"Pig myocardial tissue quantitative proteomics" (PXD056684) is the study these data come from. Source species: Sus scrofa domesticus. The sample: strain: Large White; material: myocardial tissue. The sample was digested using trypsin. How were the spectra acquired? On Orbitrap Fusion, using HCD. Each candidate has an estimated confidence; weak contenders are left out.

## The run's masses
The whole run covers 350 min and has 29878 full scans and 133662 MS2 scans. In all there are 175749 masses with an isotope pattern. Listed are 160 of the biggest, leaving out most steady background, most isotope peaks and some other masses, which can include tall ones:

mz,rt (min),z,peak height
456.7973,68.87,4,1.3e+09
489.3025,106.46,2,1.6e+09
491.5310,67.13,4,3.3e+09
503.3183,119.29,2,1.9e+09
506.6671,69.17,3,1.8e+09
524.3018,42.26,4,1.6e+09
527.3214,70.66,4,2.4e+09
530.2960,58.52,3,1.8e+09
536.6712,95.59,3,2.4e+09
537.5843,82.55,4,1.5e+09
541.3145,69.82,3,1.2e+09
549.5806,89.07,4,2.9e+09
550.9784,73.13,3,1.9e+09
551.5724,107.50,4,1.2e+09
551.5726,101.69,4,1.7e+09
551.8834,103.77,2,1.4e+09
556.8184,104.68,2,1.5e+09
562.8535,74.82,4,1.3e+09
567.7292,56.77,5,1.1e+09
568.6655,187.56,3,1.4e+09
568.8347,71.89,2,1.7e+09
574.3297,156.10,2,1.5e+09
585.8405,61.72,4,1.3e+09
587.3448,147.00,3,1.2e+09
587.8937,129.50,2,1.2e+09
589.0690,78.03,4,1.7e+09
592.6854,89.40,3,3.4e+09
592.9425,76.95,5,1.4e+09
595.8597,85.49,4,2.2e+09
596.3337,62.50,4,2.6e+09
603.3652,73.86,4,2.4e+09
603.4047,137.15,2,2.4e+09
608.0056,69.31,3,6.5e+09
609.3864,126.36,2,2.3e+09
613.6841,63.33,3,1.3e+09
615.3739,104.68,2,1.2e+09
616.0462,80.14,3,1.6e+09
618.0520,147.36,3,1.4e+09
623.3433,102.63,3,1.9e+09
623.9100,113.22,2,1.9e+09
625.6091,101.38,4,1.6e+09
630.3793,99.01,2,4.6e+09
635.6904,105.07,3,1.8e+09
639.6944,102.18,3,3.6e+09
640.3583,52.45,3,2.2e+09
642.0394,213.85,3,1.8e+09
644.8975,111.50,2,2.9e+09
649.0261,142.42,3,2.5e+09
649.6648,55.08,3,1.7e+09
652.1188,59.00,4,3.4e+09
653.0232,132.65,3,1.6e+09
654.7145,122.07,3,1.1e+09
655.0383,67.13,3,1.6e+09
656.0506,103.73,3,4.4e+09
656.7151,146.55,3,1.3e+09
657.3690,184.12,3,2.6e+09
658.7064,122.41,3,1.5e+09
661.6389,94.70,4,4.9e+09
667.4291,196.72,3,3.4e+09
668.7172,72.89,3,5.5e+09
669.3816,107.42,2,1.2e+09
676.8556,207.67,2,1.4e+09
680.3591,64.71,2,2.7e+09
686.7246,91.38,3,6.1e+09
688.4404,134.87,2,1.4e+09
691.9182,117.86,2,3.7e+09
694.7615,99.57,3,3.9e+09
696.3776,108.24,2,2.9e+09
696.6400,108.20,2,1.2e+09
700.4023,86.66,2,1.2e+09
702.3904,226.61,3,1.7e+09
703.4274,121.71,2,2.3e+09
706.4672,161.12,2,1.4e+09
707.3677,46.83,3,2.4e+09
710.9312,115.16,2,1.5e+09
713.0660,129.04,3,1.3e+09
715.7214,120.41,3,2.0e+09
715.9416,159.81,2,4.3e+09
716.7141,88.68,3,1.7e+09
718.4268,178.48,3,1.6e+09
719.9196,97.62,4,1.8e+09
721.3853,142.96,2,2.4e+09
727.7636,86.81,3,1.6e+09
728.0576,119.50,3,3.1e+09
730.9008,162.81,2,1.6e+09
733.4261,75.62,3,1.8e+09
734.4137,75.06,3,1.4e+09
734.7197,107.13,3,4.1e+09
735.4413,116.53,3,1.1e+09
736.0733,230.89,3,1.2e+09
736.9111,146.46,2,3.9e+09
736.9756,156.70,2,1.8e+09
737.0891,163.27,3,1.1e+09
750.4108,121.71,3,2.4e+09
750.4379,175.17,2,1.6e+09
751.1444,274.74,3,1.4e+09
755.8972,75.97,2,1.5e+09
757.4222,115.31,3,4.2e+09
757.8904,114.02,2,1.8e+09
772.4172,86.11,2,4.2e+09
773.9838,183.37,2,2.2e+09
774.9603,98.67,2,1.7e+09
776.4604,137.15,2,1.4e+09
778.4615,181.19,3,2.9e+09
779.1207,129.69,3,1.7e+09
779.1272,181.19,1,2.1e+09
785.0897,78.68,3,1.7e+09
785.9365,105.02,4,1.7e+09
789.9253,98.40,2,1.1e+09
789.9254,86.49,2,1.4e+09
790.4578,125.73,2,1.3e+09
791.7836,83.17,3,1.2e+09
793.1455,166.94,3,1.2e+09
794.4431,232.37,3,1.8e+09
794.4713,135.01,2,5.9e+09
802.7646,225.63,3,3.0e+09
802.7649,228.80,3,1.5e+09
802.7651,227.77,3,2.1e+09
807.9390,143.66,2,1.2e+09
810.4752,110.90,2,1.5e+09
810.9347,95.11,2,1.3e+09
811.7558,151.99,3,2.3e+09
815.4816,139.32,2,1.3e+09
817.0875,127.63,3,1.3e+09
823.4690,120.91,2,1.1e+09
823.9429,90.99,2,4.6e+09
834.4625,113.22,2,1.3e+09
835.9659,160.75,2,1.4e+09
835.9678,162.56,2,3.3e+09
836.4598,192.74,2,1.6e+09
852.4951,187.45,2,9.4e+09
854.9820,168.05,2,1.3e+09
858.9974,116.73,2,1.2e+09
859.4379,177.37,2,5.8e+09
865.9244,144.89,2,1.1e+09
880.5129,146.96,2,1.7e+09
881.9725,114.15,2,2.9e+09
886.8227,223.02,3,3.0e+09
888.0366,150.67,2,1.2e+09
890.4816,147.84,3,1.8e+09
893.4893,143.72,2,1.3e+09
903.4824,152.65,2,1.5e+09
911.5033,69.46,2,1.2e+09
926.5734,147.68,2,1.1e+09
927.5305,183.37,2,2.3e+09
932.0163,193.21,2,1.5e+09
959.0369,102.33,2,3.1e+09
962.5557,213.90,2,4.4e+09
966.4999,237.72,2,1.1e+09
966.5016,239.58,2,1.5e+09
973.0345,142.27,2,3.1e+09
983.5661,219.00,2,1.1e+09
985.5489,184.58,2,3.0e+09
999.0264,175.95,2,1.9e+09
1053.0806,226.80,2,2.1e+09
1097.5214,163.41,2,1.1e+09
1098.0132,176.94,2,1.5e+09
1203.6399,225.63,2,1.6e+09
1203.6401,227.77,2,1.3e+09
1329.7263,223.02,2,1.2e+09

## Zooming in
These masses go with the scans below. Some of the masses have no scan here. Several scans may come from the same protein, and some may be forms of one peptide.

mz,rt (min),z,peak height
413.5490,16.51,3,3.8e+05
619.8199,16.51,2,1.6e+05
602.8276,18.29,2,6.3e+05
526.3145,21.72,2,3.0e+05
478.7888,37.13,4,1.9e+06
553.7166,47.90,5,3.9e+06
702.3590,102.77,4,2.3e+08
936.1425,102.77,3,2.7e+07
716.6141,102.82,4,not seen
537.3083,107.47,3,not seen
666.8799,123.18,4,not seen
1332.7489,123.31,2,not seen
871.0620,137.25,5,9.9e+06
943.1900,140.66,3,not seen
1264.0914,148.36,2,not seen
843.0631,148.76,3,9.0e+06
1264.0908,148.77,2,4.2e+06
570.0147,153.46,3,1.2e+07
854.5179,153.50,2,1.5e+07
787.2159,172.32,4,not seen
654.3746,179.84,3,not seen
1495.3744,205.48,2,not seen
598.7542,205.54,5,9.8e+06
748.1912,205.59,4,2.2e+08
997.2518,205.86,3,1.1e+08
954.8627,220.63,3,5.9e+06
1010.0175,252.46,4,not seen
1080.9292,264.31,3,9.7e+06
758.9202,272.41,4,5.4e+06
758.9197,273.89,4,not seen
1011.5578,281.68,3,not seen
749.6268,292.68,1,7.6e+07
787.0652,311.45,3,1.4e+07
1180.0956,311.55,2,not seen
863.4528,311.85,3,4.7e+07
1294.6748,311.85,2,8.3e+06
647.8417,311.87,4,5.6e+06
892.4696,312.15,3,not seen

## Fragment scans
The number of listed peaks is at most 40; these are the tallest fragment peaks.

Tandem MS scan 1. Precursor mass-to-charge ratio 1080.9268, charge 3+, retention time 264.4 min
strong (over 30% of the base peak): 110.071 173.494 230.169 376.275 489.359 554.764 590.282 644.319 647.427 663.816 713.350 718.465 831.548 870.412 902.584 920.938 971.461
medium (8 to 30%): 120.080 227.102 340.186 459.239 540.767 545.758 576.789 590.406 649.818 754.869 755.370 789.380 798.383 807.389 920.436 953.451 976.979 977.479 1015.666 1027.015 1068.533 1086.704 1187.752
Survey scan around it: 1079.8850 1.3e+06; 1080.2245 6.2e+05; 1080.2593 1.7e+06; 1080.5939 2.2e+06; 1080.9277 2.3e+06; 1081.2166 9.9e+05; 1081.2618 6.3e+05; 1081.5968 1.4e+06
Possible sequences: not identified
Seems to contain ions of: [+229.1629]-NDANPETHAFVTSPEIVTALAIAGTLK[+229.1629] (3+, m/z 1080.26): 376.275 y1+; 459.239 b2+; 489.359 y2+; 590.406 y3+; 644.319 b4+; 647.427 y4+; 718.465 y5+; 831.548 y6+; 870.412 b6+; 902.584 y7+; 971.461 b7+; 1015.666 y8+; 1086.704 y9+; 1187.752 y10+

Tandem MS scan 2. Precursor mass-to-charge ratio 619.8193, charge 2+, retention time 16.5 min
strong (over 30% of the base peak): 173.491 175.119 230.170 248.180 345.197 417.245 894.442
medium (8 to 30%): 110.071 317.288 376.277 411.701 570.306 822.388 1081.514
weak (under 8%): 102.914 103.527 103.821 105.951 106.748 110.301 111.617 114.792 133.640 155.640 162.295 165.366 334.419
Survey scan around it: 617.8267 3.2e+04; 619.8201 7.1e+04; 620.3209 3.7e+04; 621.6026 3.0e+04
Possible sequences:
  [+229.1629]-DPQHDLER: 0.85
Source protein: Cytochrome b-c1 complex subunit Rieske, mitochondrial (A0A480EHC1)
Peak labels: 110.071 Imm-H; 175.119 y1+; 230.170 tag ion; 345.197 b1+; 411.701 b5++; 417.245 y3+; 570.306 b3+; 822.388 b5+; 894.442 y7+

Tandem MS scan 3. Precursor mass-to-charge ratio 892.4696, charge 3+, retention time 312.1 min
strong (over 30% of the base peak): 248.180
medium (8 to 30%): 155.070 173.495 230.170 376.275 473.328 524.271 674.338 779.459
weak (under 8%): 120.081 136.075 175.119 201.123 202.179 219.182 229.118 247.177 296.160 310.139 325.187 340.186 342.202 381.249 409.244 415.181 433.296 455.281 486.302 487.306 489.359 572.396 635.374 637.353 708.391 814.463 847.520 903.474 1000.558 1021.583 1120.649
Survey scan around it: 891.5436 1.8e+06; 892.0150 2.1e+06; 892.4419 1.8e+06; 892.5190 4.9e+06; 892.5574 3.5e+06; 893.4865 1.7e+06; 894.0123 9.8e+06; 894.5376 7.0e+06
Possible sequences:
  [+229.1629]-GPAPLNLEVPTYEFTSDDLVIVG: 0.60
Source protein: Cytochrome b-c1 complex subunit Rieske, mitochondrial (A0A480EHC1), if the peptide is right
Peak labels: 120.081 Imm-F; 136.075 Imm-Y; 230.170 tag ion; 455.281 b3+; 779.459 b6+; 1021.583 b8+; 1120.649 b9+

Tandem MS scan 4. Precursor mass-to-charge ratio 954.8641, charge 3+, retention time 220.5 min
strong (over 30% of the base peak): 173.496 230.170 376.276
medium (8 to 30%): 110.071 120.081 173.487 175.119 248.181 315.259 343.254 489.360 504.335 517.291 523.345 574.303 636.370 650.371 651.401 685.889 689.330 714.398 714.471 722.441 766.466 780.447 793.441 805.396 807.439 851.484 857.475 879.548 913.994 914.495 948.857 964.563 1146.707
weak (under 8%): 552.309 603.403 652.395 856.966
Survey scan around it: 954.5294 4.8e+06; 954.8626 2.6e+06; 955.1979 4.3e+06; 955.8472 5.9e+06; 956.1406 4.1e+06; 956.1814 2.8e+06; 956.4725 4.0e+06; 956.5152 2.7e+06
Possible sequences:
  [+229.1629]-GATDDK[+229.1629]GPVAGWVNALEAFQK[+229.1629] at M+1: 0.99
Source protein: Cytosolic non-specific dipeptidase (CNDP2, F1SNL7)
Peak labels: 120.081 Imm-F; 230.170 tag ion; 376.276 y1+; 504.335 y2+; 552.309 b7++; 574.303 b4+; 650.371 b9++; 651.401 y3+; 685.889 b10++; 689.330 b5+; 714.398 b11++; 722.441 y4+; 807.439 b12++; 851.484 y5+; 856.966 b13++; 857.475 b13++ 13C; 913.994 b14++; 914.495 b14++ 13C; 948.857 precursor-NH3+++; 964.563 y6+

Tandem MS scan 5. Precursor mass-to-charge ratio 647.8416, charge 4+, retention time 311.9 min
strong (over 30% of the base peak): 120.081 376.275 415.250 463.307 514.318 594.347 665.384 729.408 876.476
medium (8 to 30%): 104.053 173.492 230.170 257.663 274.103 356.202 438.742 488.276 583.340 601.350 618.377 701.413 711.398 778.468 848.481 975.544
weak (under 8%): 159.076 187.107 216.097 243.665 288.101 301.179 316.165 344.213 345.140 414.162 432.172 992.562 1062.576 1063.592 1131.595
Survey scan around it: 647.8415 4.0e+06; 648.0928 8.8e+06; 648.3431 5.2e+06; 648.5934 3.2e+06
Possible sequences:
  [+229.1629]-NAVSQFVSSMSASADVLAMSK[+229.1629]: 0.99
Source protein: Cytochrome b-c1 complex subunit Rieske, mitochondrial (A0A480EHC1)
Peak labels: 104.053 Imm-M; 120.081 Imm-F; 159.076 int(SA); 187.107 int(VS); 216.097 int(SQ); 230.170 tag ion; 274.103 int(SAD); 344.213 b1+; 345.140 int(ASAD); 376.275 y1+; 415.250 b2+; 463.307 y2+; 488.276 y7-NH3++; 514.318 b3+; 583.340 b4-H2O+; 594.347 y3+; 601.350 b4+; 665.384 y4+; 701.413 a5+; 711.398 b5-H2O+; 729.408 b5+; 778.468 y5+; 848.481 a6+; 876.476 b6+; 975.544 b7+; 992.562 y7+; 1062.576 b8+; 1063.592 y8+; 1131.595 b9-H2O+

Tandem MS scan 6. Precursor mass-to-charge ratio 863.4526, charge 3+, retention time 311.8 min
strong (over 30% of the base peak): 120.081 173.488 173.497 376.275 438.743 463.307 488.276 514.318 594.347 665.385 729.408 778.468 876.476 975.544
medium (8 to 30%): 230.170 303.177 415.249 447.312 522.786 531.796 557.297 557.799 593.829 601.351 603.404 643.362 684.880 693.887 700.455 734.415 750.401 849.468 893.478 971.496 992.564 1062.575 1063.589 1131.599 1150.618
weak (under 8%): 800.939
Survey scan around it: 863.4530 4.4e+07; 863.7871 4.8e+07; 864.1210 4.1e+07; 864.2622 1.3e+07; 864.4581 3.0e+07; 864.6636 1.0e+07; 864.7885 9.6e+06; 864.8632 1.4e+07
The same neutral mass as scan 5, at another charge and at about the same time. The peaks in common include scan 5's b7+, b8+, y1+, y2+, y3+, y4+, y5+ and y7+.
Possible sequences:
  [+229.1629]-NAVSQFVSSMSASADVLAMSK[+229.1629]: 0.99
Source protein: Cytochrome b-c1 complex subunit Rieske, mitochondrial (A0A480EHC1)
Peak labels: 120.081 Imm-F; 230.170 tag ion; 376.275 y1+; 415.249 b2+; 463.307 y2+; 488.276 y7-NH3++; 514.318 b3+; 594.347 y3+; 601.351 b4+; 665.385 y4+; 729.408 b5+; 778.468 y5+; 876.476 b6+; 975.544 b7+; 992.564 y7+; 1062.575 b8+; 1131.599 b9-H2O+

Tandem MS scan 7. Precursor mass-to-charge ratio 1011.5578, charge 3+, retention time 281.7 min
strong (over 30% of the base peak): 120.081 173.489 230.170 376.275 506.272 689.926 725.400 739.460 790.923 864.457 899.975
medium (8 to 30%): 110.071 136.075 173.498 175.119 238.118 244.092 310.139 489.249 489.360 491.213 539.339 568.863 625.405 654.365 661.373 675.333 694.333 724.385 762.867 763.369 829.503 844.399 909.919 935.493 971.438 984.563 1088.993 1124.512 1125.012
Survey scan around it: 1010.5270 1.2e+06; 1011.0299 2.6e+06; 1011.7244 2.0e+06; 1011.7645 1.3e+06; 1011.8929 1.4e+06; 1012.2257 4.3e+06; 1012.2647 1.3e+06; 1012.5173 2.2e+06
Possible sequences:
  [+229.1629]-K[+229.1629]GPAPLNLEVPTYEFTSDDLVIVG: 0.60
Source protein: Cytochrome b-c1 complex subunit Rieske, mitochondrial (A0A480EHC1), if the peptide is right
Peak labels: 120.081 Imm-F; 136.075 Imm-Y; 230.170 tag ion; 491.213 int(PTYE); 568.863 b7++; 625.405 b8++; 689.926 b9++; 739.460 b10++; 829.503 b12-H2O++; 984.563 b14++

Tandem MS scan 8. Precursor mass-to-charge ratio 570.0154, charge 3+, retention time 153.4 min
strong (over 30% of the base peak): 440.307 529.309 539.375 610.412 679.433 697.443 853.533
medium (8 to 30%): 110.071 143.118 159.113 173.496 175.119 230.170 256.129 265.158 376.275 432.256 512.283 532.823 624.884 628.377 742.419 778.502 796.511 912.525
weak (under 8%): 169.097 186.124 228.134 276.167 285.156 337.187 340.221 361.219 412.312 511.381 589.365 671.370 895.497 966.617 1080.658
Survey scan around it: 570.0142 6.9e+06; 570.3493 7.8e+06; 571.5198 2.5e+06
Possible sequences:
  [+229.1629]-PLVASVGLNVPASVR: 0.99
Source protein: Cytochrome b-c1 complex subunit Rieske, mitochondrial (A0A480EHC1)
Peak labels: 169.097 int(PA); 175.119 y1+; 228.134 int(LN); 230.170 tag ion; 256.129 int(PAS); 265.158 y5++; 285.156 int(GLN); 361.219 y3+; 412.312 a2+; 432.256 y4+; 440.307 b2+; 511.381 a3+; 512.283 y5-NH3+; 529.309 y5+; 539.375 b3+; 610.412 b4+; 628.377 y6+; 679.433 b5-H2O+; 697.443 b5+; 742.419 y7+; 778.502 b6-H2O+; 796.511 b6+; 853.533 b7+; 895.497 y9-NH3+; 912.525 y9+; 966.617 b8+; 1080.658 b9+

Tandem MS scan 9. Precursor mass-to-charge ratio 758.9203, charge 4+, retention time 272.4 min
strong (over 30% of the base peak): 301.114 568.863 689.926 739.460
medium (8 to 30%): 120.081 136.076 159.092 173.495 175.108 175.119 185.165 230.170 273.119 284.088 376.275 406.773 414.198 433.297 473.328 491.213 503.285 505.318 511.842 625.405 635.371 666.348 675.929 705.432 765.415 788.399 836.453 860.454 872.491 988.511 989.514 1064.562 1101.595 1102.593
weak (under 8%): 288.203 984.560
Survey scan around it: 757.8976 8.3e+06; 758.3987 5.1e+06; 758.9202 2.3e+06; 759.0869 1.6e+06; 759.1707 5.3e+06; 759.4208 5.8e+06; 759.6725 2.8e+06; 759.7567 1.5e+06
Possible sequences:
  [+229.1629]-K[+229.1629]GPAPLNLEVPTYEFTSDDLVIVG: 0.90
Source protein: Cytochrome b-c1 complex subunit Rieske, mitochondrial (A0A480EHC1)
Peak labels: 120.081 Imm-F; 136.076 Imm-Y; 175.108 y2+; 230.170 tag ion; 406.773 b4++; 491.213 int(PTYE); 511.842 b6++; 568.863 b7++; 625.405 b8++; 689.926 b9++; 739.460 b10++; 984.560 b14++

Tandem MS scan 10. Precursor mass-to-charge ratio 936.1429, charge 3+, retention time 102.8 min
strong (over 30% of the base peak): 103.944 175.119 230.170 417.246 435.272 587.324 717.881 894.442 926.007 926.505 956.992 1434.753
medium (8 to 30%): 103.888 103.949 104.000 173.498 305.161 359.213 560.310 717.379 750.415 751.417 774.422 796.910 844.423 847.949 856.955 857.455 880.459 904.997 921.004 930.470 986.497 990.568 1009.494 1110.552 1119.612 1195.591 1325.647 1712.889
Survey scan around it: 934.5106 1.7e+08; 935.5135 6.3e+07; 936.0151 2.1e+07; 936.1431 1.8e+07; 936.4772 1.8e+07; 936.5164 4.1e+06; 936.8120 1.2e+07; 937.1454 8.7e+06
Against scan 2, this peptide measures about 1567.78 Da heavier. Shared peaks include that scan's y1+, y3+ and y7+. Moved by the same mass, divided by the ion's charge: that scan's b5++ to 1195.591 (b19++ here).
Possible sequences:
  [+229.1629]-EIDQEAAVEVSQLRDPQHDLER: 0.90
Source protein: Cytochrome b-c1 complex subunit Rieske, mitochondrial (A0A480EHC1)
Peak labels: 175.119 y1+; 230.170 tag ion; 359.213 b1+; 417.246 y3+; 587.324 b3+; 796.910 y13++; 844.423 b5+; 894.442 y7+; 930.470 precursor-NH3+++; 956.992 b15++; 986.497 b7+; 1110.552 y19++; 1195.591 b19++

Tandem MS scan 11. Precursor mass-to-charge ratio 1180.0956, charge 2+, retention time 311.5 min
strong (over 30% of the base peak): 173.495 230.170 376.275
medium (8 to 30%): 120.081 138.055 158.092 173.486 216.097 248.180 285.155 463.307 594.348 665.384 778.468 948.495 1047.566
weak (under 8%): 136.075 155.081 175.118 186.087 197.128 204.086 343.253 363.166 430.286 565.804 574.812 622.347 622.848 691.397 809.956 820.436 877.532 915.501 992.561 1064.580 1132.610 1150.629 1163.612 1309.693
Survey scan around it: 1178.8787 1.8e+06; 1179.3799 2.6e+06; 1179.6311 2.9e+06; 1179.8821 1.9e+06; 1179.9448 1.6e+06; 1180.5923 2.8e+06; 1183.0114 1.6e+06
Compared with scan 6, the neutral mass is about 229.16 Da lighter. The peaks in common include scan 6's y1+, y2+, y3+, y4+, y5+ and y7+. Moved by the same mass: that scan's b2+ to 186.087, b3+ to 285.155.
Possible sequences:
  NAVSQFVSSMSASADVLAMSK[+229.1629]: 0.99
Source protein: Cytochrome b-c1 complex subunit Rieske, mitochondrial (A0A480EHC1)
Peak labels: 120.081 Imm-F; 158.092 a2+; 186.087 b2+; 230.170 tag ion; 285.155 b3+; 363.166 int(SQF); 376.275 y1+; 463.307 y2+; 594.348 y3+; 665.384 y4+; 778.468 y5+; 877.532 y6+; 992.561 y7+; 1132.610 y9-H2O+; 1150.629 y9+

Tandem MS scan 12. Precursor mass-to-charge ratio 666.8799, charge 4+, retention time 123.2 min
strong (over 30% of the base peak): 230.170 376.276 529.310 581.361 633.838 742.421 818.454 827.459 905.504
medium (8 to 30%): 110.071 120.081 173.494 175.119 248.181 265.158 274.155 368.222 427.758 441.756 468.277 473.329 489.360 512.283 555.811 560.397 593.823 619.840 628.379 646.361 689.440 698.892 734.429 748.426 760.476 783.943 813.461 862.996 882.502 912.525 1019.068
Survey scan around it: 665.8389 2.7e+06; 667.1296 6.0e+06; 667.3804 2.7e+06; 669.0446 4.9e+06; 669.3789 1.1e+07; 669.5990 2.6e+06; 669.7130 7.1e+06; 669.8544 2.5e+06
Relative to scan 8, the neutral mass is about 956.47 Da heavier. Recurring here: scan 8's y1+, y5+, y5++, y6+, y7+ and y9+.
Possible sequences:
  [+229.1629]-ESLSGQAAGRPLVASVGLNVPASVR: 0.99
Source protein: Cytochrome b-c1 complex subunit Rieske, mitochondrial (A0A480EHC1)
Peak labels: 175.119 y1+; 230.170 tag ion; 265.158 y5++; 512.283 y5-NH3+; 529.310 y5+; 593.823 b10++; 628.379 y6+; 633.838 b11-NH3++; 646.361 b4+; 698.892 b12++; 742.421 y7+; 748.426 b13++; 783.943 b14++; 818.454 b15-H2O++; 827.459 b15++; 905.504 b17++; 912.525 y9+; 1019.068 b19++

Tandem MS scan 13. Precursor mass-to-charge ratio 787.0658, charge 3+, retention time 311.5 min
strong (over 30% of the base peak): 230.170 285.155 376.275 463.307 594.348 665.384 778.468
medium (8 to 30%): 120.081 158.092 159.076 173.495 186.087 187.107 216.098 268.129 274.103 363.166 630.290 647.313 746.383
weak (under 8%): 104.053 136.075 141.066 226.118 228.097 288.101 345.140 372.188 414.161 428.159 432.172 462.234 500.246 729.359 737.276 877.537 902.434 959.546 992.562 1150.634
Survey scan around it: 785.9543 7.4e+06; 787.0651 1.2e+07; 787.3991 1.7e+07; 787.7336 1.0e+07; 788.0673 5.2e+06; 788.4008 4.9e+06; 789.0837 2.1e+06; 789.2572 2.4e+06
Same neutral mass as scan 11, in a different charge state and at about the same time. The peaks in common include scan 11's y1+, y2+, y3+, y4+, y5+, y6+, y7+ and y9+.
Possible sequences:
  NAVSQFVSSMSASADVLAMSK[+229.1629]: 0.99
Source protein: Cytochrome b-c1 complex subunit Rieske, mitochondrial (A0A480EHC1)
Peak labels: 104.053 Imm-M; 120.081 Imm-F; 141.066 int(SA-H2O); 158.092 a2+; 159.076 int(SA); 186.087 b2+; 187.107 int(VS); 216.098 int(SQ); 230.170 tag ion; 268.129 b3-NH3+; 274.103 int(SAD); 285.155 b3+; 345.140 int(ASAD); 363.166 int(SQF); 372.188 b4+; 376.275 y1+; 462.234 int(VSQF); 463.307 y2+; 500.246 b5+; 594.348 y3+; 630.290 b6-NH3+; 647.313 b6+; 665.384 y4+; 729.359 b7-NH3+; 746.383 b7+; 778.468 y5+; 877.537 y6+; 902.434 b9-H2O+; 992.562 y7+; 1150.634 y9+

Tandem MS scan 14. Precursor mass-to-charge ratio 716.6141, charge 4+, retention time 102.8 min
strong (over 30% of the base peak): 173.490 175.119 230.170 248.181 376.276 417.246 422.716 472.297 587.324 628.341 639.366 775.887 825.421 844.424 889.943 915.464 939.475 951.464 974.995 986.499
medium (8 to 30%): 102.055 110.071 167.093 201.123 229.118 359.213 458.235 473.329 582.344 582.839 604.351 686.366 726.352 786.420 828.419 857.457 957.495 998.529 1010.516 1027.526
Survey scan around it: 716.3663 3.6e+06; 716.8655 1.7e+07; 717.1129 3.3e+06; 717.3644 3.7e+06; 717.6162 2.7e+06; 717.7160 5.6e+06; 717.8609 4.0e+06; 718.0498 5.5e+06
Relative to scan 10, the neutral mass is about 57.02 Da heavier. Shared peaks include scan 10's b1+, b3+, b5+, b7+, y1+ and y3+. Moved by the same mass, divided by the ion's charge: scan 10's y7+ to 951.464, y13++ to 825.421.
Possible sequences:
  [+229.1629]-EIDQEAAVEVSQLRDPQH[+57.0215]DLER: 0.75
Source protein: Cytochrome b-c1 complex subunit Rieske, mitochondrial (A0A480EHC1), if the peptide is right
Peak labels: 102.055 Imm-E; 110.071 Imm-H; 175.119 y1+; 201.123 int(ID-CO); 229.118 int(ID); 230.170 tag ion; 359.213 b1+; 417.246 y3+; 472.297 b2+; 587.324 b3+; 726.352 y5+; 775.887 y12++; 825.421 y13++; 844.424 b5+; 889.943 y14++; 915.464 b6+; 939.475 y15++; 951.464 y7+; 974.995 y16++; 986.499 b7+; 1010.516 y17++

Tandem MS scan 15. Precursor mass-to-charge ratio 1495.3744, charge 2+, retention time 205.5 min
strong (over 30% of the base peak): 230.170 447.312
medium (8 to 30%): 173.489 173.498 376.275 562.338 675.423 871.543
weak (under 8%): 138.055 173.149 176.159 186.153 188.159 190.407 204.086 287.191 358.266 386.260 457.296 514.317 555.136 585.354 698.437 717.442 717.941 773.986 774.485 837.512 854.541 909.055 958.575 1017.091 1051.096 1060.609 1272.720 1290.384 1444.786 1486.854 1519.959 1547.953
Possible sequences:
  [+229.1629]-GVAGALRPLVQAALPATSESPVLDAK[+229.1629]: 0.99
Source protein: Cytochrome b-c1 complex subunit Rieske, mitochondrial (A0A480EHC1)
Peak labels: 230.170 tag ion; 287.191 b1+; 358.266 a2+; 376.275 y1+; 386.260 b2+; 447.312 y2+; 457.296 b3+; 514.317 b4+; 562.338 y3+; 585.354 b5+; 675.423 y4+; 698.437 b6+; 717.442 b13++; 717.941 b13++ 13C; 773.986 b14++; 774.485 y5+; 837.512 b7-NH3+; 854.541 b7+; 871.543 y6+; 958.575 y7+; 1051.096 b20-H2O++; 1486.854 precursor-NH3++

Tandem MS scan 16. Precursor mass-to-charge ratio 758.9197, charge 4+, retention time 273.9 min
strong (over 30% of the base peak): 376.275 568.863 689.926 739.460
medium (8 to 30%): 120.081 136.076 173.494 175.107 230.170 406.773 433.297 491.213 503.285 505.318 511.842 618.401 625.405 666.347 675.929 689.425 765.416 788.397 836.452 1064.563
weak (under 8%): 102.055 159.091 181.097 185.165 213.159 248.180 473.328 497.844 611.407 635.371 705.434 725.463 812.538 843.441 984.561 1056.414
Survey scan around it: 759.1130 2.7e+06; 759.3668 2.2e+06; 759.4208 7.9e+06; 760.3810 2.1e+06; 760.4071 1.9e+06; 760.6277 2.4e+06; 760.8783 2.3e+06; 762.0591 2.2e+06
The same precursor as scan 9. Shared peaks include that scan's b4++, b6++, b7++, b8++, b9++, b10++, b14++ and y2+.
Possible sequences:
  [+229.1629]-K[+229.1629]GPAPLNLEVPTYEFTSDDLVIVG: 0.90
Source protein: Cytochrome b-c1 complex subunit Rieske, mitochondrial (A0A480EHC1)
Peak labels: 102.055 Imm-E; 120.081 Imm-F; 136.076 Imm-Y; 175.107 y2+; 185.165 int(LV-CO); 213.159 int(LV); 230.170 tag ion; 406.773 b4++; 491.213 int(PTYE); 511.842 b6++; 568.863 b7++; 625.405 b8++; 689.926 b9++; 739.460 b10++; 812.538 b4+; 984.561 b14++

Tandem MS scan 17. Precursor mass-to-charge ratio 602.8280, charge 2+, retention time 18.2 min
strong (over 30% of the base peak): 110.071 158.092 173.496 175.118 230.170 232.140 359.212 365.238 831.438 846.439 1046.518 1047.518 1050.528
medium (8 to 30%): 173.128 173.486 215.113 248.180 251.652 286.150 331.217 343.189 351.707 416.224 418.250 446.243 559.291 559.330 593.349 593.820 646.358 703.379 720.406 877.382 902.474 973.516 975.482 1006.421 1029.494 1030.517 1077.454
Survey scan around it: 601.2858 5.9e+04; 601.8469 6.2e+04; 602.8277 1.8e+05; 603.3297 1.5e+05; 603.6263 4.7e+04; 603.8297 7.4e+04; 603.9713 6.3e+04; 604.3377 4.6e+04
Possible sequences:
  [+229.1629]-ESLSGQAAGR: 0.99
Source protein: Cytochrome b-c1 complex subunit Rieske, mitochondrial (A0A480EHC1)
Peak labels: 158.092 y1-NH3+; 175.118 y1+; 215.113 y2-NH3+; 230.170 tag ion; 232.140 y2+; 286.150 y3-NH3+; 331.217 a1+; 359.212 b1+; 418.250 a2+; 446.243 b2+; 559.291 y6+; 559.330 b3+; 593.820 precursor-H2O++; 646.358 b4+; 703.379 b5+; 831.438 b6+; 846.439 y9+; 902.474 b7+; 973.516 b8+

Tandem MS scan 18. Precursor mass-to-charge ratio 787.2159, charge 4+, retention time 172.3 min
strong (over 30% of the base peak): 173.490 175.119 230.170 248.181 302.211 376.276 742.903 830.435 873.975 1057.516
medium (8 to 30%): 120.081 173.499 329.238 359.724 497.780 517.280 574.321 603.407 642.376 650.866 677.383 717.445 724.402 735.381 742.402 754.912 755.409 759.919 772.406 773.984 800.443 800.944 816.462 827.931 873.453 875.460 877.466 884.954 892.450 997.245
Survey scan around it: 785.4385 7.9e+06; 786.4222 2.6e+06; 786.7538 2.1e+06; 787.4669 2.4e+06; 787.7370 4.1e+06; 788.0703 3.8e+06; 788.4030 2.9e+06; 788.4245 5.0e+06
Possible sequences:
  [+229.1629]-GVAGALRPLVQAALPATSESPVLDAK[+229.1629]R: 0.60
Source protein: Cytochrome b-c1 complex subunit Rieske, mitochondrial (A0A480EHC1), if the peptide is right
Peak labels: 175.119 y1+; 230.170 tag ion; 302.211 y3++; 359.724 y4++; 717.445 b13++; 773.984 b14++; 800.443 y13++; 800.944 y13++ 13C

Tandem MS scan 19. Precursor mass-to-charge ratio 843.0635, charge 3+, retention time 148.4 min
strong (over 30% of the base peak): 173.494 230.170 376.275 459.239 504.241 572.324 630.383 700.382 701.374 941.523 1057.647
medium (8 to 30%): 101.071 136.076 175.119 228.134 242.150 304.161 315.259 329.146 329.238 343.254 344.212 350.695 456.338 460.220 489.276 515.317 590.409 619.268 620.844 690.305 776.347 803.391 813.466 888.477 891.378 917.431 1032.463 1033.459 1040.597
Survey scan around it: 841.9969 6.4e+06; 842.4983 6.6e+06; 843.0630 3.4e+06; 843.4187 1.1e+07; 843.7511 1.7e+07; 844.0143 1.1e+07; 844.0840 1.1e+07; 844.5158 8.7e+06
Possible sequences:
  [+229.1629]-VWTSGQVEEYDLDGDDINSR: 0.90
Source protein: Aquaporin-1 (AQP1, Q6PQZ1)
Peak labels: 101.071 Imm-Q; 136.076 Imm-Y; 175.119 y1+; 230.170 tag ion; 329.238 b1+; 489.276 y4+; 515.317 b2+; 776.347 y7+; 888.477 b6+; 891.378 y8+
Another precursor seems to contribute: [+229.1629]-NDLQLQVQAEQDNLADAEER (3+, m/z 843.42): 304.161 y2+; 459.239 b2+; 504.241 y4+; 572.324 b3+; 619.268 y5+; 690.305 y6+; 700.382 b4+; 803.391 y7+; 813.466 b5+; 917.431 y8+; 941.523 b6+; 1032.463 y9+; 1040.597 b7+

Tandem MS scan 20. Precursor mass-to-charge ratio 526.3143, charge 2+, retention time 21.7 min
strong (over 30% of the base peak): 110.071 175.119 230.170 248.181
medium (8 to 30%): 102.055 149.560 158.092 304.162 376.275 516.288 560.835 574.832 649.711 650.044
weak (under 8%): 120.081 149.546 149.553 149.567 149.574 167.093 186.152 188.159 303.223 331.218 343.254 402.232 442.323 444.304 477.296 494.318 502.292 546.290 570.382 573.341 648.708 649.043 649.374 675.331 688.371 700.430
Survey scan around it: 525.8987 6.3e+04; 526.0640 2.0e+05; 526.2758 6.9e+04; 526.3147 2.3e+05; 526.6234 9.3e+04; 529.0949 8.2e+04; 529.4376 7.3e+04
Possible sequences: not identified

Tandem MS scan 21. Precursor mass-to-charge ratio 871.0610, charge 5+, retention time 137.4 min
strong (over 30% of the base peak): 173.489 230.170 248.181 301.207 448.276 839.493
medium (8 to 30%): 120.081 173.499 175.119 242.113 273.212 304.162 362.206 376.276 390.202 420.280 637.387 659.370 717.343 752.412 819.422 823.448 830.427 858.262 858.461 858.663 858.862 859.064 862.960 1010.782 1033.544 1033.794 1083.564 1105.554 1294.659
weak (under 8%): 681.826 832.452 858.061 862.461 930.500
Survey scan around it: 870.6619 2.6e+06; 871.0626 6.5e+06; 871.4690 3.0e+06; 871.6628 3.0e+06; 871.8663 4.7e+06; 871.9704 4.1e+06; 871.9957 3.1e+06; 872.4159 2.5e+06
Possible sequences: unknown
Seems to contain ions of: [+229.1629]-AFPNPYADFNK[+229.1629] (2+, m/z 871.47): 376.276 y1+; 448.276 b2+; 637.387 y3+; 659.370 b4+; 752.412 y4+; 823.448 y5+; 1083.564 y7+; 1105.554 b8+; 1294.659 y9+

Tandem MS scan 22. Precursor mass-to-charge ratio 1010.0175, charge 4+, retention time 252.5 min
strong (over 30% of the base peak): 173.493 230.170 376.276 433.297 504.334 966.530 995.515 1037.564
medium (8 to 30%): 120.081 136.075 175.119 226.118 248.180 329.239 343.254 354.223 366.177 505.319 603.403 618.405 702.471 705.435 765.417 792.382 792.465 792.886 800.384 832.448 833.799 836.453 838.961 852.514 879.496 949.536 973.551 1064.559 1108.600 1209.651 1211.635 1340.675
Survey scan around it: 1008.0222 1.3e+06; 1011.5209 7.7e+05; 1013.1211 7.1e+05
Possible sequences:
  [+229.1629]-NVQFNYPQASVTDVTQNSFPNYFGGSEIVVAGK[+229.1629] at M+1: 0.55
Source protein: Inter-alpha-trypsin inhibitor heavy chain H2 (ITIH2, O02668), if the peptide is right
Peak labels: 120.081 Imm-F; 136.075 Imm-Y; 230.170 tag ion; 376.276 y1+; 433.297 y2+; 504.334 y3+; 603.403 y4+; 702.471 y5+; 832.448 b5+; 995.515 b6+

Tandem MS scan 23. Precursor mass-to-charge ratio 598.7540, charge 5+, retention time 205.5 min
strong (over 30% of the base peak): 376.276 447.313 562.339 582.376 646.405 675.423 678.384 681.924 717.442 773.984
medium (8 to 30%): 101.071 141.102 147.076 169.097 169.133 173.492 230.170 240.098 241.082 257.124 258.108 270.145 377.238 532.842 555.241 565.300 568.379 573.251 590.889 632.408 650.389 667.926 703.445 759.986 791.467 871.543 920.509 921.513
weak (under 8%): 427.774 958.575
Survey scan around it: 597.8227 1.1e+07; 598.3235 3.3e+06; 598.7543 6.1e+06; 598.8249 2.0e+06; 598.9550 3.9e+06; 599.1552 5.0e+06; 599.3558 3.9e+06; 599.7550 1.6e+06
The same neutral mass as scan 15, at another charge and at about the same time. Recurring here: that scan's b13++, b14++, y1+, y2+, y3+, y4+, y6+ and y7+.
Possible sequences:
  [+229.1629]-GVAGALRPLVQAALPATSESPVLDAK[+229.1629]: 0.99
Source protein: Cytochrome b-c1 complex subunit Rieske, mitochondrial (A0A480EHC1)
Peak labels: 101.071 Imm-Q; 141.102 int(PA-CO); 169.097 int(PA); 230.170 tag ion; 270.145 int(PAT); 376.276 y1+; 427.774 b7++; 447.313 y2+; 532.842 b9++; 562.339 y3+; 573.251 int(PATSES); 582.376 b10++; 646.405 b11++; 675.423 y4+; 681.924 b12++; 717.442 b13++; 773.984 b14++; 871.543 y6+; 958.575 y7+
Another precursor seems to contribute: [+229.1629]-FMGLLEQQ (2+, m/z 597.82): 147.076 y1+; 565.300 b3+; 678.384 b4+; 791.467 b5+; 920.509 b6+

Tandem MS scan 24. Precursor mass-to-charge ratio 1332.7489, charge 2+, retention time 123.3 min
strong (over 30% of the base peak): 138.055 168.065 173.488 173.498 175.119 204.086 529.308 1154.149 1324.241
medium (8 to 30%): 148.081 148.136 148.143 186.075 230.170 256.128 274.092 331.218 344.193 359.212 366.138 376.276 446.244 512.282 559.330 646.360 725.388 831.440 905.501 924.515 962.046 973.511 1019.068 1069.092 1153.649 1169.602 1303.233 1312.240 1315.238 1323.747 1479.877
Same neutral mass as scan 12, at another charge and at about the same time. Recurring here: scan 12's b4+, b17++, b19++, y1+ and y5+.
Possible sequences:
  [+229.1629]-ESLSGQAAGRPLVASVGLNVPASVR: 0.90
Source protein: Cytochrome b-c1 complex subunit Rieske, mitochondrial (A0A480EHC1)
Peak labels: 175.119 y1+; 230.170 tag ion; 256.128 int(PAS); 331.218 a1+; 344.193 y3-NH3+; 359.212 b1+; 446.244 b2+; 512.282 y5-NH3+; 529.308 y5+; 559.330 b3+; 646.360 b4+; 725.388 y7-NH3+; 831.440 b6+; 905.501 b17++; 962.046 b18++; 973.511 b8+; 1019.068 b19++; 1153.649 y24++; 1154.149 y24++ 13C; 1169.602 b10-NH3+; 1323.747 precursor-H2O++; 1324.241 precursor-NH3++

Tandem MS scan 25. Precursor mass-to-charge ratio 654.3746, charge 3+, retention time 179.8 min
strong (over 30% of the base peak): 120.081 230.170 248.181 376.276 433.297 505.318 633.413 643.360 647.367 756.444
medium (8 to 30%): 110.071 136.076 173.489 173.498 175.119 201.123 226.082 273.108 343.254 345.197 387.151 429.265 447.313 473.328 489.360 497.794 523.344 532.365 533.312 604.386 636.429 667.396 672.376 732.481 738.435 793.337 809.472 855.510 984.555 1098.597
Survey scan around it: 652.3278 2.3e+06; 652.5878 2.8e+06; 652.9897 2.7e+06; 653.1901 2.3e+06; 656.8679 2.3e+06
Possible sequences:
  [+229.1629]-DQIGLVENMVTVGK[+229.1629]: 0.99
Source protein: Adenosine 5'-monophosphoramidase HINT3 (HINT3, A0A8D0JUM2)
Peak labels: 201.123 int(VT); 230.170 tag ion; 345.197 b1+; 376.276 y1+; 433.297 y2+; 532.365 y3+; 633.413 y4+; 643.360 b4+; 732.481 y5+; 738.435 b5-H2O+; 756.444 b5+; 855.510 b6+; 984.555 b7+; 1098.597 b8+

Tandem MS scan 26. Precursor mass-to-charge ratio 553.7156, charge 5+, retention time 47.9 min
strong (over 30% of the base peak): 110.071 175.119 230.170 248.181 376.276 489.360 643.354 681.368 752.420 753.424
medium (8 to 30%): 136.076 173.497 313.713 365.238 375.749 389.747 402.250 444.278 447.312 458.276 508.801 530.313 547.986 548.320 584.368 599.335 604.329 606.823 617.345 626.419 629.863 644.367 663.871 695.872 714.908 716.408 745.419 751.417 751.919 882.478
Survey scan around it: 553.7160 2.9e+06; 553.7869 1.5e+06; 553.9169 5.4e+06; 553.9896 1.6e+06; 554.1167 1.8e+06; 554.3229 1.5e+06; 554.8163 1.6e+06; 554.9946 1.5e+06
Possible sequences:
  [+229.1629]-ATQSVPK[+229.1629]EEIRDDNPHLK[+229.1629]: 0.99
Source protein: GrpE protein homolog (A0A8D0PZ52)
Peak labels: 110.071 Imm-H; 230.170 tag ion; 313.713 y3++; 376.276 y1+; 489.360 y2+; 530.313 b3+; 599.335 b4-H2O+; 617.345 b4+; 626.419 y3+; 643.354 b13+++; 681.368 b14+++; 714.908 b9++; 716.408 b5+

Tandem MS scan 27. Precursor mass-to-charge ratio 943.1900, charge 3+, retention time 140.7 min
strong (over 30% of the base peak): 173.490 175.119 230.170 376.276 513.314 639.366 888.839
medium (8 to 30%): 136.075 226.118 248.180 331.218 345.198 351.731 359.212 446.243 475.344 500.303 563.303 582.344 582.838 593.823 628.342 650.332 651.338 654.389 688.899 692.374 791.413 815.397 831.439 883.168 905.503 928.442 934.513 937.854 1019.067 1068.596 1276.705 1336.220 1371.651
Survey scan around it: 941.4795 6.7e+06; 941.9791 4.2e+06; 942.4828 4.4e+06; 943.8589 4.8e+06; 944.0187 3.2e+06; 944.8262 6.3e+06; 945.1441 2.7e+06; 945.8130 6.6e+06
Against scan 12, the neutral mass is about 163.06 Da heavier. Shared peaks include scan 12's b10++, b17++ and b19++. Shifted by that mass: scan 12's y5+ to 692.374 (y6+ here).
Possible sequences:
  [+229.1629]-ESLSGQAAGRPLVASVGLNVPASVRY: 0.90
Source protein: Cytochrome b-c1 complex subunit Rieske, mitochondrial (A0A480EHC1)
Peak labels: 136.075 Imm-Y; 230.170 tag ion; 331.218 a1+; 359.212 b1+; 446.243 b2+; 593.823 b10++; 692.374 y6+; 831.439 b6+; 905.503 b17++; 1019.067 b19++; 1068.596 b20++

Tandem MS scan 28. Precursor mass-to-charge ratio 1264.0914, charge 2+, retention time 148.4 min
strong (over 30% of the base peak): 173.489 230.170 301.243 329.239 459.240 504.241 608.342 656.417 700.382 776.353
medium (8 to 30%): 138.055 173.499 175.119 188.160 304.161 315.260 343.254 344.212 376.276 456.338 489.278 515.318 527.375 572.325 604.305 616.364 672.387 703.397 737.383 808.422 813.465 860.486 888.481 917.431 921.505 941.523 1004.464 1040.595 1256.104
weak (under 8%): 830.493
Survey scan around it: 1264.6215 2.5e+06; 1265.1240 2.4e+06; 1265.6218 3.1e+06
Same neutral mass as scan 19, at another charge and at about the same time. Recurring here: that scan's b1+, b2+, b6+, y1+, y4+ and y7+.
Possible sequences:
  [+229.1629]-VWTSGQVEEYDLDGDDINSR: 0.99
Source protein: Aquaporin-1 (AQP1, Q6PQZ1)
Peak labels: 175.119 y1+; 230.170 tag ion; 301.243 a1+; 329.239 b1+; 489.278 y4+; 515.318 b2+; 604.305 y5+; 616.364 b3+; 703.397 b4+; 776.353 y7+; 860.486 a6+; 888.481 b6+; 1004.464 y9+
Another precursor seems to contribute: [+229.1629]-NDLQLQVQAEQDNLADAEER (2+, m/z 1264.62): 304.161 y2+; 459.240 b2+; 504.241 y4+; 572.325 b3+; 700.382 b4+; 813.465 b5+; 917.431 y8+; 941.523 b6+; 1040.595 b7+

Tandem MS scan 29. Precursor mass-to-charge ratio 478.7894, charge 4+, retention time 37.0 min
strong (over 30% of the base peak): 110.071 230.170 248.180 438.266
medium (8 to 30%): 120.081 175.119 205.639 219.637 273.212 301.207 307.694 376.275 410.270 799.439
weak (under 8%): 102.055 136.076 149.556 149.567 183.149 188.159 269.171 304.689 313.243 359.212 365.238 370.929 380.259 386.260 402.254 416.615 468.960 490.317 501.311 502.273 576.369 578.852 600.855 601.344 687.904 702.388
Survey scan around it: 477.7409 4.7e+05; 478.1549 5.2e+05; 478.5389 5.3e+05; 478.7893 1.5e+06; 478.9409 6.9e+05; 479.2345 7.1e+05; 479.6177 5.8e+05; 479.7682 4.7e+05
Possible sequences:
  [+229.1629]-AHVAFK[+229.1629]PTVAQQR at M+1: 0.99
Source protein: Inter-alpha-trypsin inhibitor heavy chain H2 (ITIH2, O02668)
Peak labels: 110.071 Imm-H; 120.081 Imm-F; 175.119 y1+; 219.637 b2++; 230.170 tag ion; 269.171 b3++; 273.212 a1+; 301.207 b1+; 304.689 b4++; 410.270 a2+; 438.266 b2+; 502.273 y4+; 576.369 int(AFK[+229.1629]); 578.852 y8++; 601.344 y5+; 687.904 y10++; 702.388 y6+; 799.439 y7+

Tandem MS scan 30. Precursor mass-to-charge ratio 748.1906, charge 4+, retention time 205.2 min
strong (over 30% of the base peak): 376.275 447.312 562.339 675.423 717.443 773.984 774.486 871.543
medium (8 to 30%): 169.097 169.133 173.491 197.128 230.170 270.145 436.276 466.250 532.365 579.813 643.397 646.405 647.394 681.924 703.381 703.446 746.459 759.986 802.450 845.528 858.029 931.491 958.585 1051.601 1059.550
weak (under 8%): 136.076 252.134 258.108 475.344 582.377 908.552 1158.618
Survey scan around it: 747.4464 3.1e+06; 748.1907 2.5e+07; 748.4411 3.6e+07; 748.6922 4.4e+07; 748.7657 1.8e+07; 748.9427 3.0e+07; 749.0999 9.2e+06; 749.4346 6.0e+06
The same neutral mass as scan 23, in a different charge state and at about the same time. Recurring here: scan 23's b13++, b14++, y1+, y2+, y3+, y4+, y6+ and y7+.
Possible sequences:
  [+229.1629]-GVAGALRPLVQAALPATSESPVLDAK[+229.1629]: 0.99
Source protein: Cytochrome b-c1 complex subunit Rieske, mitochondrial (A0A480EHC1)
Peak labels: 169.097 int(PA); 169.133 int(PV-CO); 197.128 int(PV); 230.170 tag ion; 252.134 int(PAT-H2O); 270.145 int(PAT); 376.275 y1+; 436.276 y6++; 447.312 y2+; 562.339 y3+; 582.377 b10++; 646.405 b11++; 675.423 y4+; 681.924 b12++; 717.443 b13++; 773.984 b14++; 774.486 y5+; 858.029 b16++; 871.543 y6+; 908.552 b17++; 958.585 y7+; 1051.601 b20-NH3++

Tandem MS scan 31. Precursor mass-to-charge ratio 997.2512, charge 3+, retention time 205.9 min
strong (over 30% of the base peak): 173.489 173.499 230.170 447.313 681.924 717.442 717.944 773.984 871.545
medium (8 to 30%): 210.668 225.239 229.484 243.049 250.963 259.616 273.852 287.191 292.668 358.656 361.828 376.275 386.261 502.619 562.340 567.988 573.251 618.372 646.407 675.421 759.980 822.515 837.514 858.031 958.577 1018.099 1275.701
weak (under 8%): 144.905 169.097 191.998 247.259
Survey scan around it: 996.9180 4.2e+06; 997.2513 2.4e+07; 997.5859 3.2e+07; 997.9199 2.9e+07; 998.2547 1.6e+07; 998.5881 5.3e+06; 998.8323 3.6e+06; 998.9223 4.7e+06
The same neutral mass as scan 30, at another charge. Shared peaks include that scan's b14++, b16++, y1+, y2+, y3+, y4+, y6+ and y7+.
Possible sequences:
  [+229.1629]-GVAGALRPLVQAALPATSESPVLDAK[+229.1629]: 0.99
Source protein: Cytochrome b-c1 complex subunit Rieske, mitochondrial (A0A480EHC1)
Peak labels: 169.097 int(PA); 230.170 tag ion; 287.191 b1+; 376.275 y1+; 386.261 b2+; 447.313 y2+; 562.340 y3+; 573.251 int(PATSES); 646.407 b11++; 675.421 y4+; 681.924 b12++; 717.442 b13++; 717.944 b13++ 13C; 773.984 b14++; 822.515 b15++; 837.514 b7-NH3+; 858.031 b16++; 871.545 y6+; 958.577 y7+; 1275.701 y10+

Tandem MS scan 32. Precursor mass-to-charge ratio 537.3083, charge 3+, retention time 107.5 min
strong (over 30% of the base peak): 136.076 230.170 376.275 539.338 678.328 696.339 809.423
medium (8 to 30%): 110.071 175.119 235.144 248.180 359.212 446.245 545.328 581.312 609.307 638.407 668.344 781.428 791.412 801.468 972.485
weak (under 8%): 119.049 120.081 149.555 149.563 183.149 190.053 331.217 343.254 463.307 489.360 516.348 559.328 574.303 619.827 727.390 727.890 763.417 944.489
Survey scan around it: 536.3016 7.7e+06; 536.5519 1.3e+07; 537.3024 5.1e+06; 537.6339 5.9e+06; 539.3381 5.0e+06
Possible sequences: no confident match
Seems to contain ions of: [+229.1629]-ESYSIYVYK[+229.1629] (3+, m/z 537.30): 376.275 y1+; 446.245 b2+; 539.338 y2+; 609.307 b3+; 638.407 y3+; 696.339 b4+; 801.468 y4+; 809.423 b5+; 972.485 b6+

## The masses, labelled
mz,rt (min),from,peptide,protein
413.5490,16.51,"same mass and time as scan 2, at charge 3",[+229.1629]-DPQHDLER,"Cytochrome b-c1 complex subunit Rieske, mitochondrial (A0A480EHC1)"
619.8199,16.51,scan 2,[+229.1629]-DPQHDLER,"Cytochrome b-c1 complex subunit Rieske, mitochondrial (A0A480EHC1)"
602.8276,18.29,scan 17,[+229.1629]-ESLSGQAAGR,"Cytochrome b-c1 complex subunit Rieske, mitochondrial (A0A480EHC1)"
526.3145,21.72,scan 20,unknown,-
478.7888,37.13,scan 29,[+229.1629]-AHVAFK[+229.1629]PTVAQQR at M+1,ITIH2
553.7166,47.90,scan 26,[+229.1629]-ATQSVPK[+229.1629]EEIRDDNPHLK[+229.1629],GrpE protein homolog (A0A8D0PZ52)
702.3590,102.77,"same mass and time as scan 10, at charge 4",[+229.1629]-EIDQEAAVEVSQLRDPQHDLER,"Cytochrome b-c1 complex subunit Rieske, mitochondrial (A0A480EHC1)"
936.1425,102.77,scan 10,[+229.1629]-EIDQEAAVEVSQLRDPQHDLER,"Cytochrome b-c1 complex subunit Rieske, mitochondrial (A0A480EHC1)"
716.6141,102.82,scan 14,[+229.1629]-EIDQEAAVEVSQLRDPQH[+57.0215]DLER (uncertain),"Cytochrome b-c1 complex subunit Rieske, mitochondrial (A0A480EHC1), if the peptide is right"
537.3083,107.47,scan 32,unknown,-
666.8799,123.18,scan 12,[+229.1629]-ESLSGQAAGRPLVASVGLNVPASVR,"Cytochrome b-c1 complex subunit Rieske, mitochondrial (A0A480EHC1)"
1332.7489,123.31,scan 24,[+229.1629]-ESLSGQAAGRPLVASVGLNVPASVR,"Cytochrome b-c1 complex subunit Rieske, mitochondrial (A0A480EHC1)"
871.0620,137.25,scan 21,unknown,-
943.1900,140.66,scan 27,[+229.1629]-ESLSGQAAGRPLVASVGLNVPASVRY,"Cytochrome b-c1 complex subunit Rieske, mitochondrial (A0A480EHC1)"
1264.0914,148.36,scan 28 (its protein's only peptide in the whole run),[+229.1629]-VWTSGQVEEYDLDGDDINSR,AQP1 (rests on one peptide)
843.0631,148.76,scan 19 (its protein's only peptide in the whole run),[+229.1629]-VWTSGQVEEYDLDGDDINSR,AQP1 (rests on one peptide)
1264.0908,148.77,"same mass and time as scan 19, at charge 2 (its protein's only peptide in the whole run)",[+229.1629]-VWTSGQVEEYDLDGDDINSR,AQP1 (rests on one peptide)
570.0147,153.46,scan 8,[+229.1629]-PLVASVGLNVPASVR,"Cytochrome b-c1 complex subunit Rieske, mitochondrial (A0A480EHC1)"
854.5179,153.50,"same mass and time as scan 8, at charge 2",[+229.1629]-PLVASVGLNVPASVR,"Cytochrome b-c1 complex subunit Rieske, mitochondrial (A0A480EHC1)"
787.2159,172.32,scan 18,[+229.1629]-GVAGALRPLVQAALPATSESPVLDAK[+229.1629]R (uncertain),"Cytochrome b-c1 complex subunit Rieske, mitochondrial (A0A480EHC1), if the peptide is right"
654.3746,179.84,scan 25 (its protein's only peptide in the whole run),[+229.1629]-DQIGLVENMVTVGK[+229.1629],HINT3 (rests on one peptide)
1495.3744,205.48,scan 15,[+229.1629]-GVAGALRPLVQAALPATSESPVLDAK[+229.1629],"Cytochrome b-c1 complex subunit Rieske, mitochondrial (A0A480EHC1)"
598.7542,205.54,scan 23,[+229.1629]-GVAGALRPLVQAALPATSESPVLDAK[+229.1629],"Cytochrome b-c1 complex subunit Rieske, mitochondrial (A0A480EHC1)"
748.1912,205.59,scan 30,[+229.1629]-GVAGALRPLVQAALPATSESPVLDAK[+229.1629],"Cytochrome b-c1 complex subunit Rieske, mitochondrial (A0A480EHC1)"
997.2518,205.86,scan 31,[+229.1629]-GVAGALRPLVQAALPATSESPVLDAK[+229.1629],"Cytochrome b-c1 complex subunit Rieske, mitochondrial (A0A480EHC1)"
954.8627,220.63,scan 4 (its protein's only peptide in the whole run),[+229.1629]-GATDDK[+229.1629]GPVAGWVNALEAFQK[+229.1629] at M+1,CNDP2 (rests on one peptide)
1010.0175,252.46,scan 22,[+229.1629]-NVQFNYPQASVTDVTQNSFPNYFGGSEIVVAGK[+229.1629] at M+1 (uncertain),"ITIH2, if the peptide is right"
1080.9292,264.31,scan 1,unknown,-
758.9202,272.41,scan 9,[+229.1629]-K[+229.1629]GPAPLNLEVPTYEFTSDDLVIVG,"Cytochrome b-c1 complex subunit Rieske, mitochondrial (A0A480EHC1)"
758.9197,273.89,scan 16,[+229.1629]-K[+229.1629]GPAPLNLEVPTYEFTSDDLVIVG,"Cytochrome b-c1 complex subunit Rieske, mitochondrial (A0A480EHC1)"
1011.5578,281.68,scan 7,[+229.1629]-K[+229.1629]GPAPLNLEVPTYEFTSDDLVIVG (uncertain),"Cytochrome b-c1 complex subunit Rieske, mitochondrial (A0A480EHC1), if the peptide is right"
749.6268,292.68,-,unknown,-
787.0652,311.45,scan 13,NAVSQFVSSMSASADVLAMSK[+229.1629],"Cytochrome b-c1 complex subunit Rieske, mitochondrial (A0A480EHC1)"
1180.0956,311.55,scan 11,NAVSQFVSSMSASADVLAMSK[+229.1629],"Cytochrome b-c1 complex subunit Rieske, mitochondrial (A0A480EHC1)"
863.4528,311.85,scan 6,[+229.1629]-NAVSQFVSSMSASADVLAMSK[+229.1629],"Cytochrome b-c1 complex subunit Rieske, mitochondrial (A0A480EHC1)"
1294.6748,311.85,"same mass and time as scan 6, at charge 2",[+229.1629]-NAVSQFVSSMSASADVLAMSK[+229.1629],"Cytochrome b-c1 complex subunit Rieske, mitochondrial (A0A480EHC1)"
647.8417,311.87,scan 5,[+229.1629]-NAVSQFVSSMSASADVLAMSK[+229.1629],"Cytochrome b-c1 complex subunit Rieske, mitochondrial (A0A480EHC1)"
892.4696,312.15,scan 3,[+229.1629]-GPAPLNLEVPTYEFTSDDLVIVG (uncertain),"Cytochrome b-c1 complex subunit Rieske, mitochondrial (A0A480EHC1), if the peptide is right"

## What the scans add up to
- Scans 2, 5, 6, 8, 9, 10, 11, 12, 13, 15, 16, 17, 23, 24, 27, 30 and 31: 9 peptides of Cytochrome b-c1 complex subunit Rieske, mitochondrial (A0A480EHC1). These scans cover residues 21-46, 53-78, 131-151, 183-204 and 251-274 of its 274 residues. Scans 3, 7, 14 and 18 may belong here too.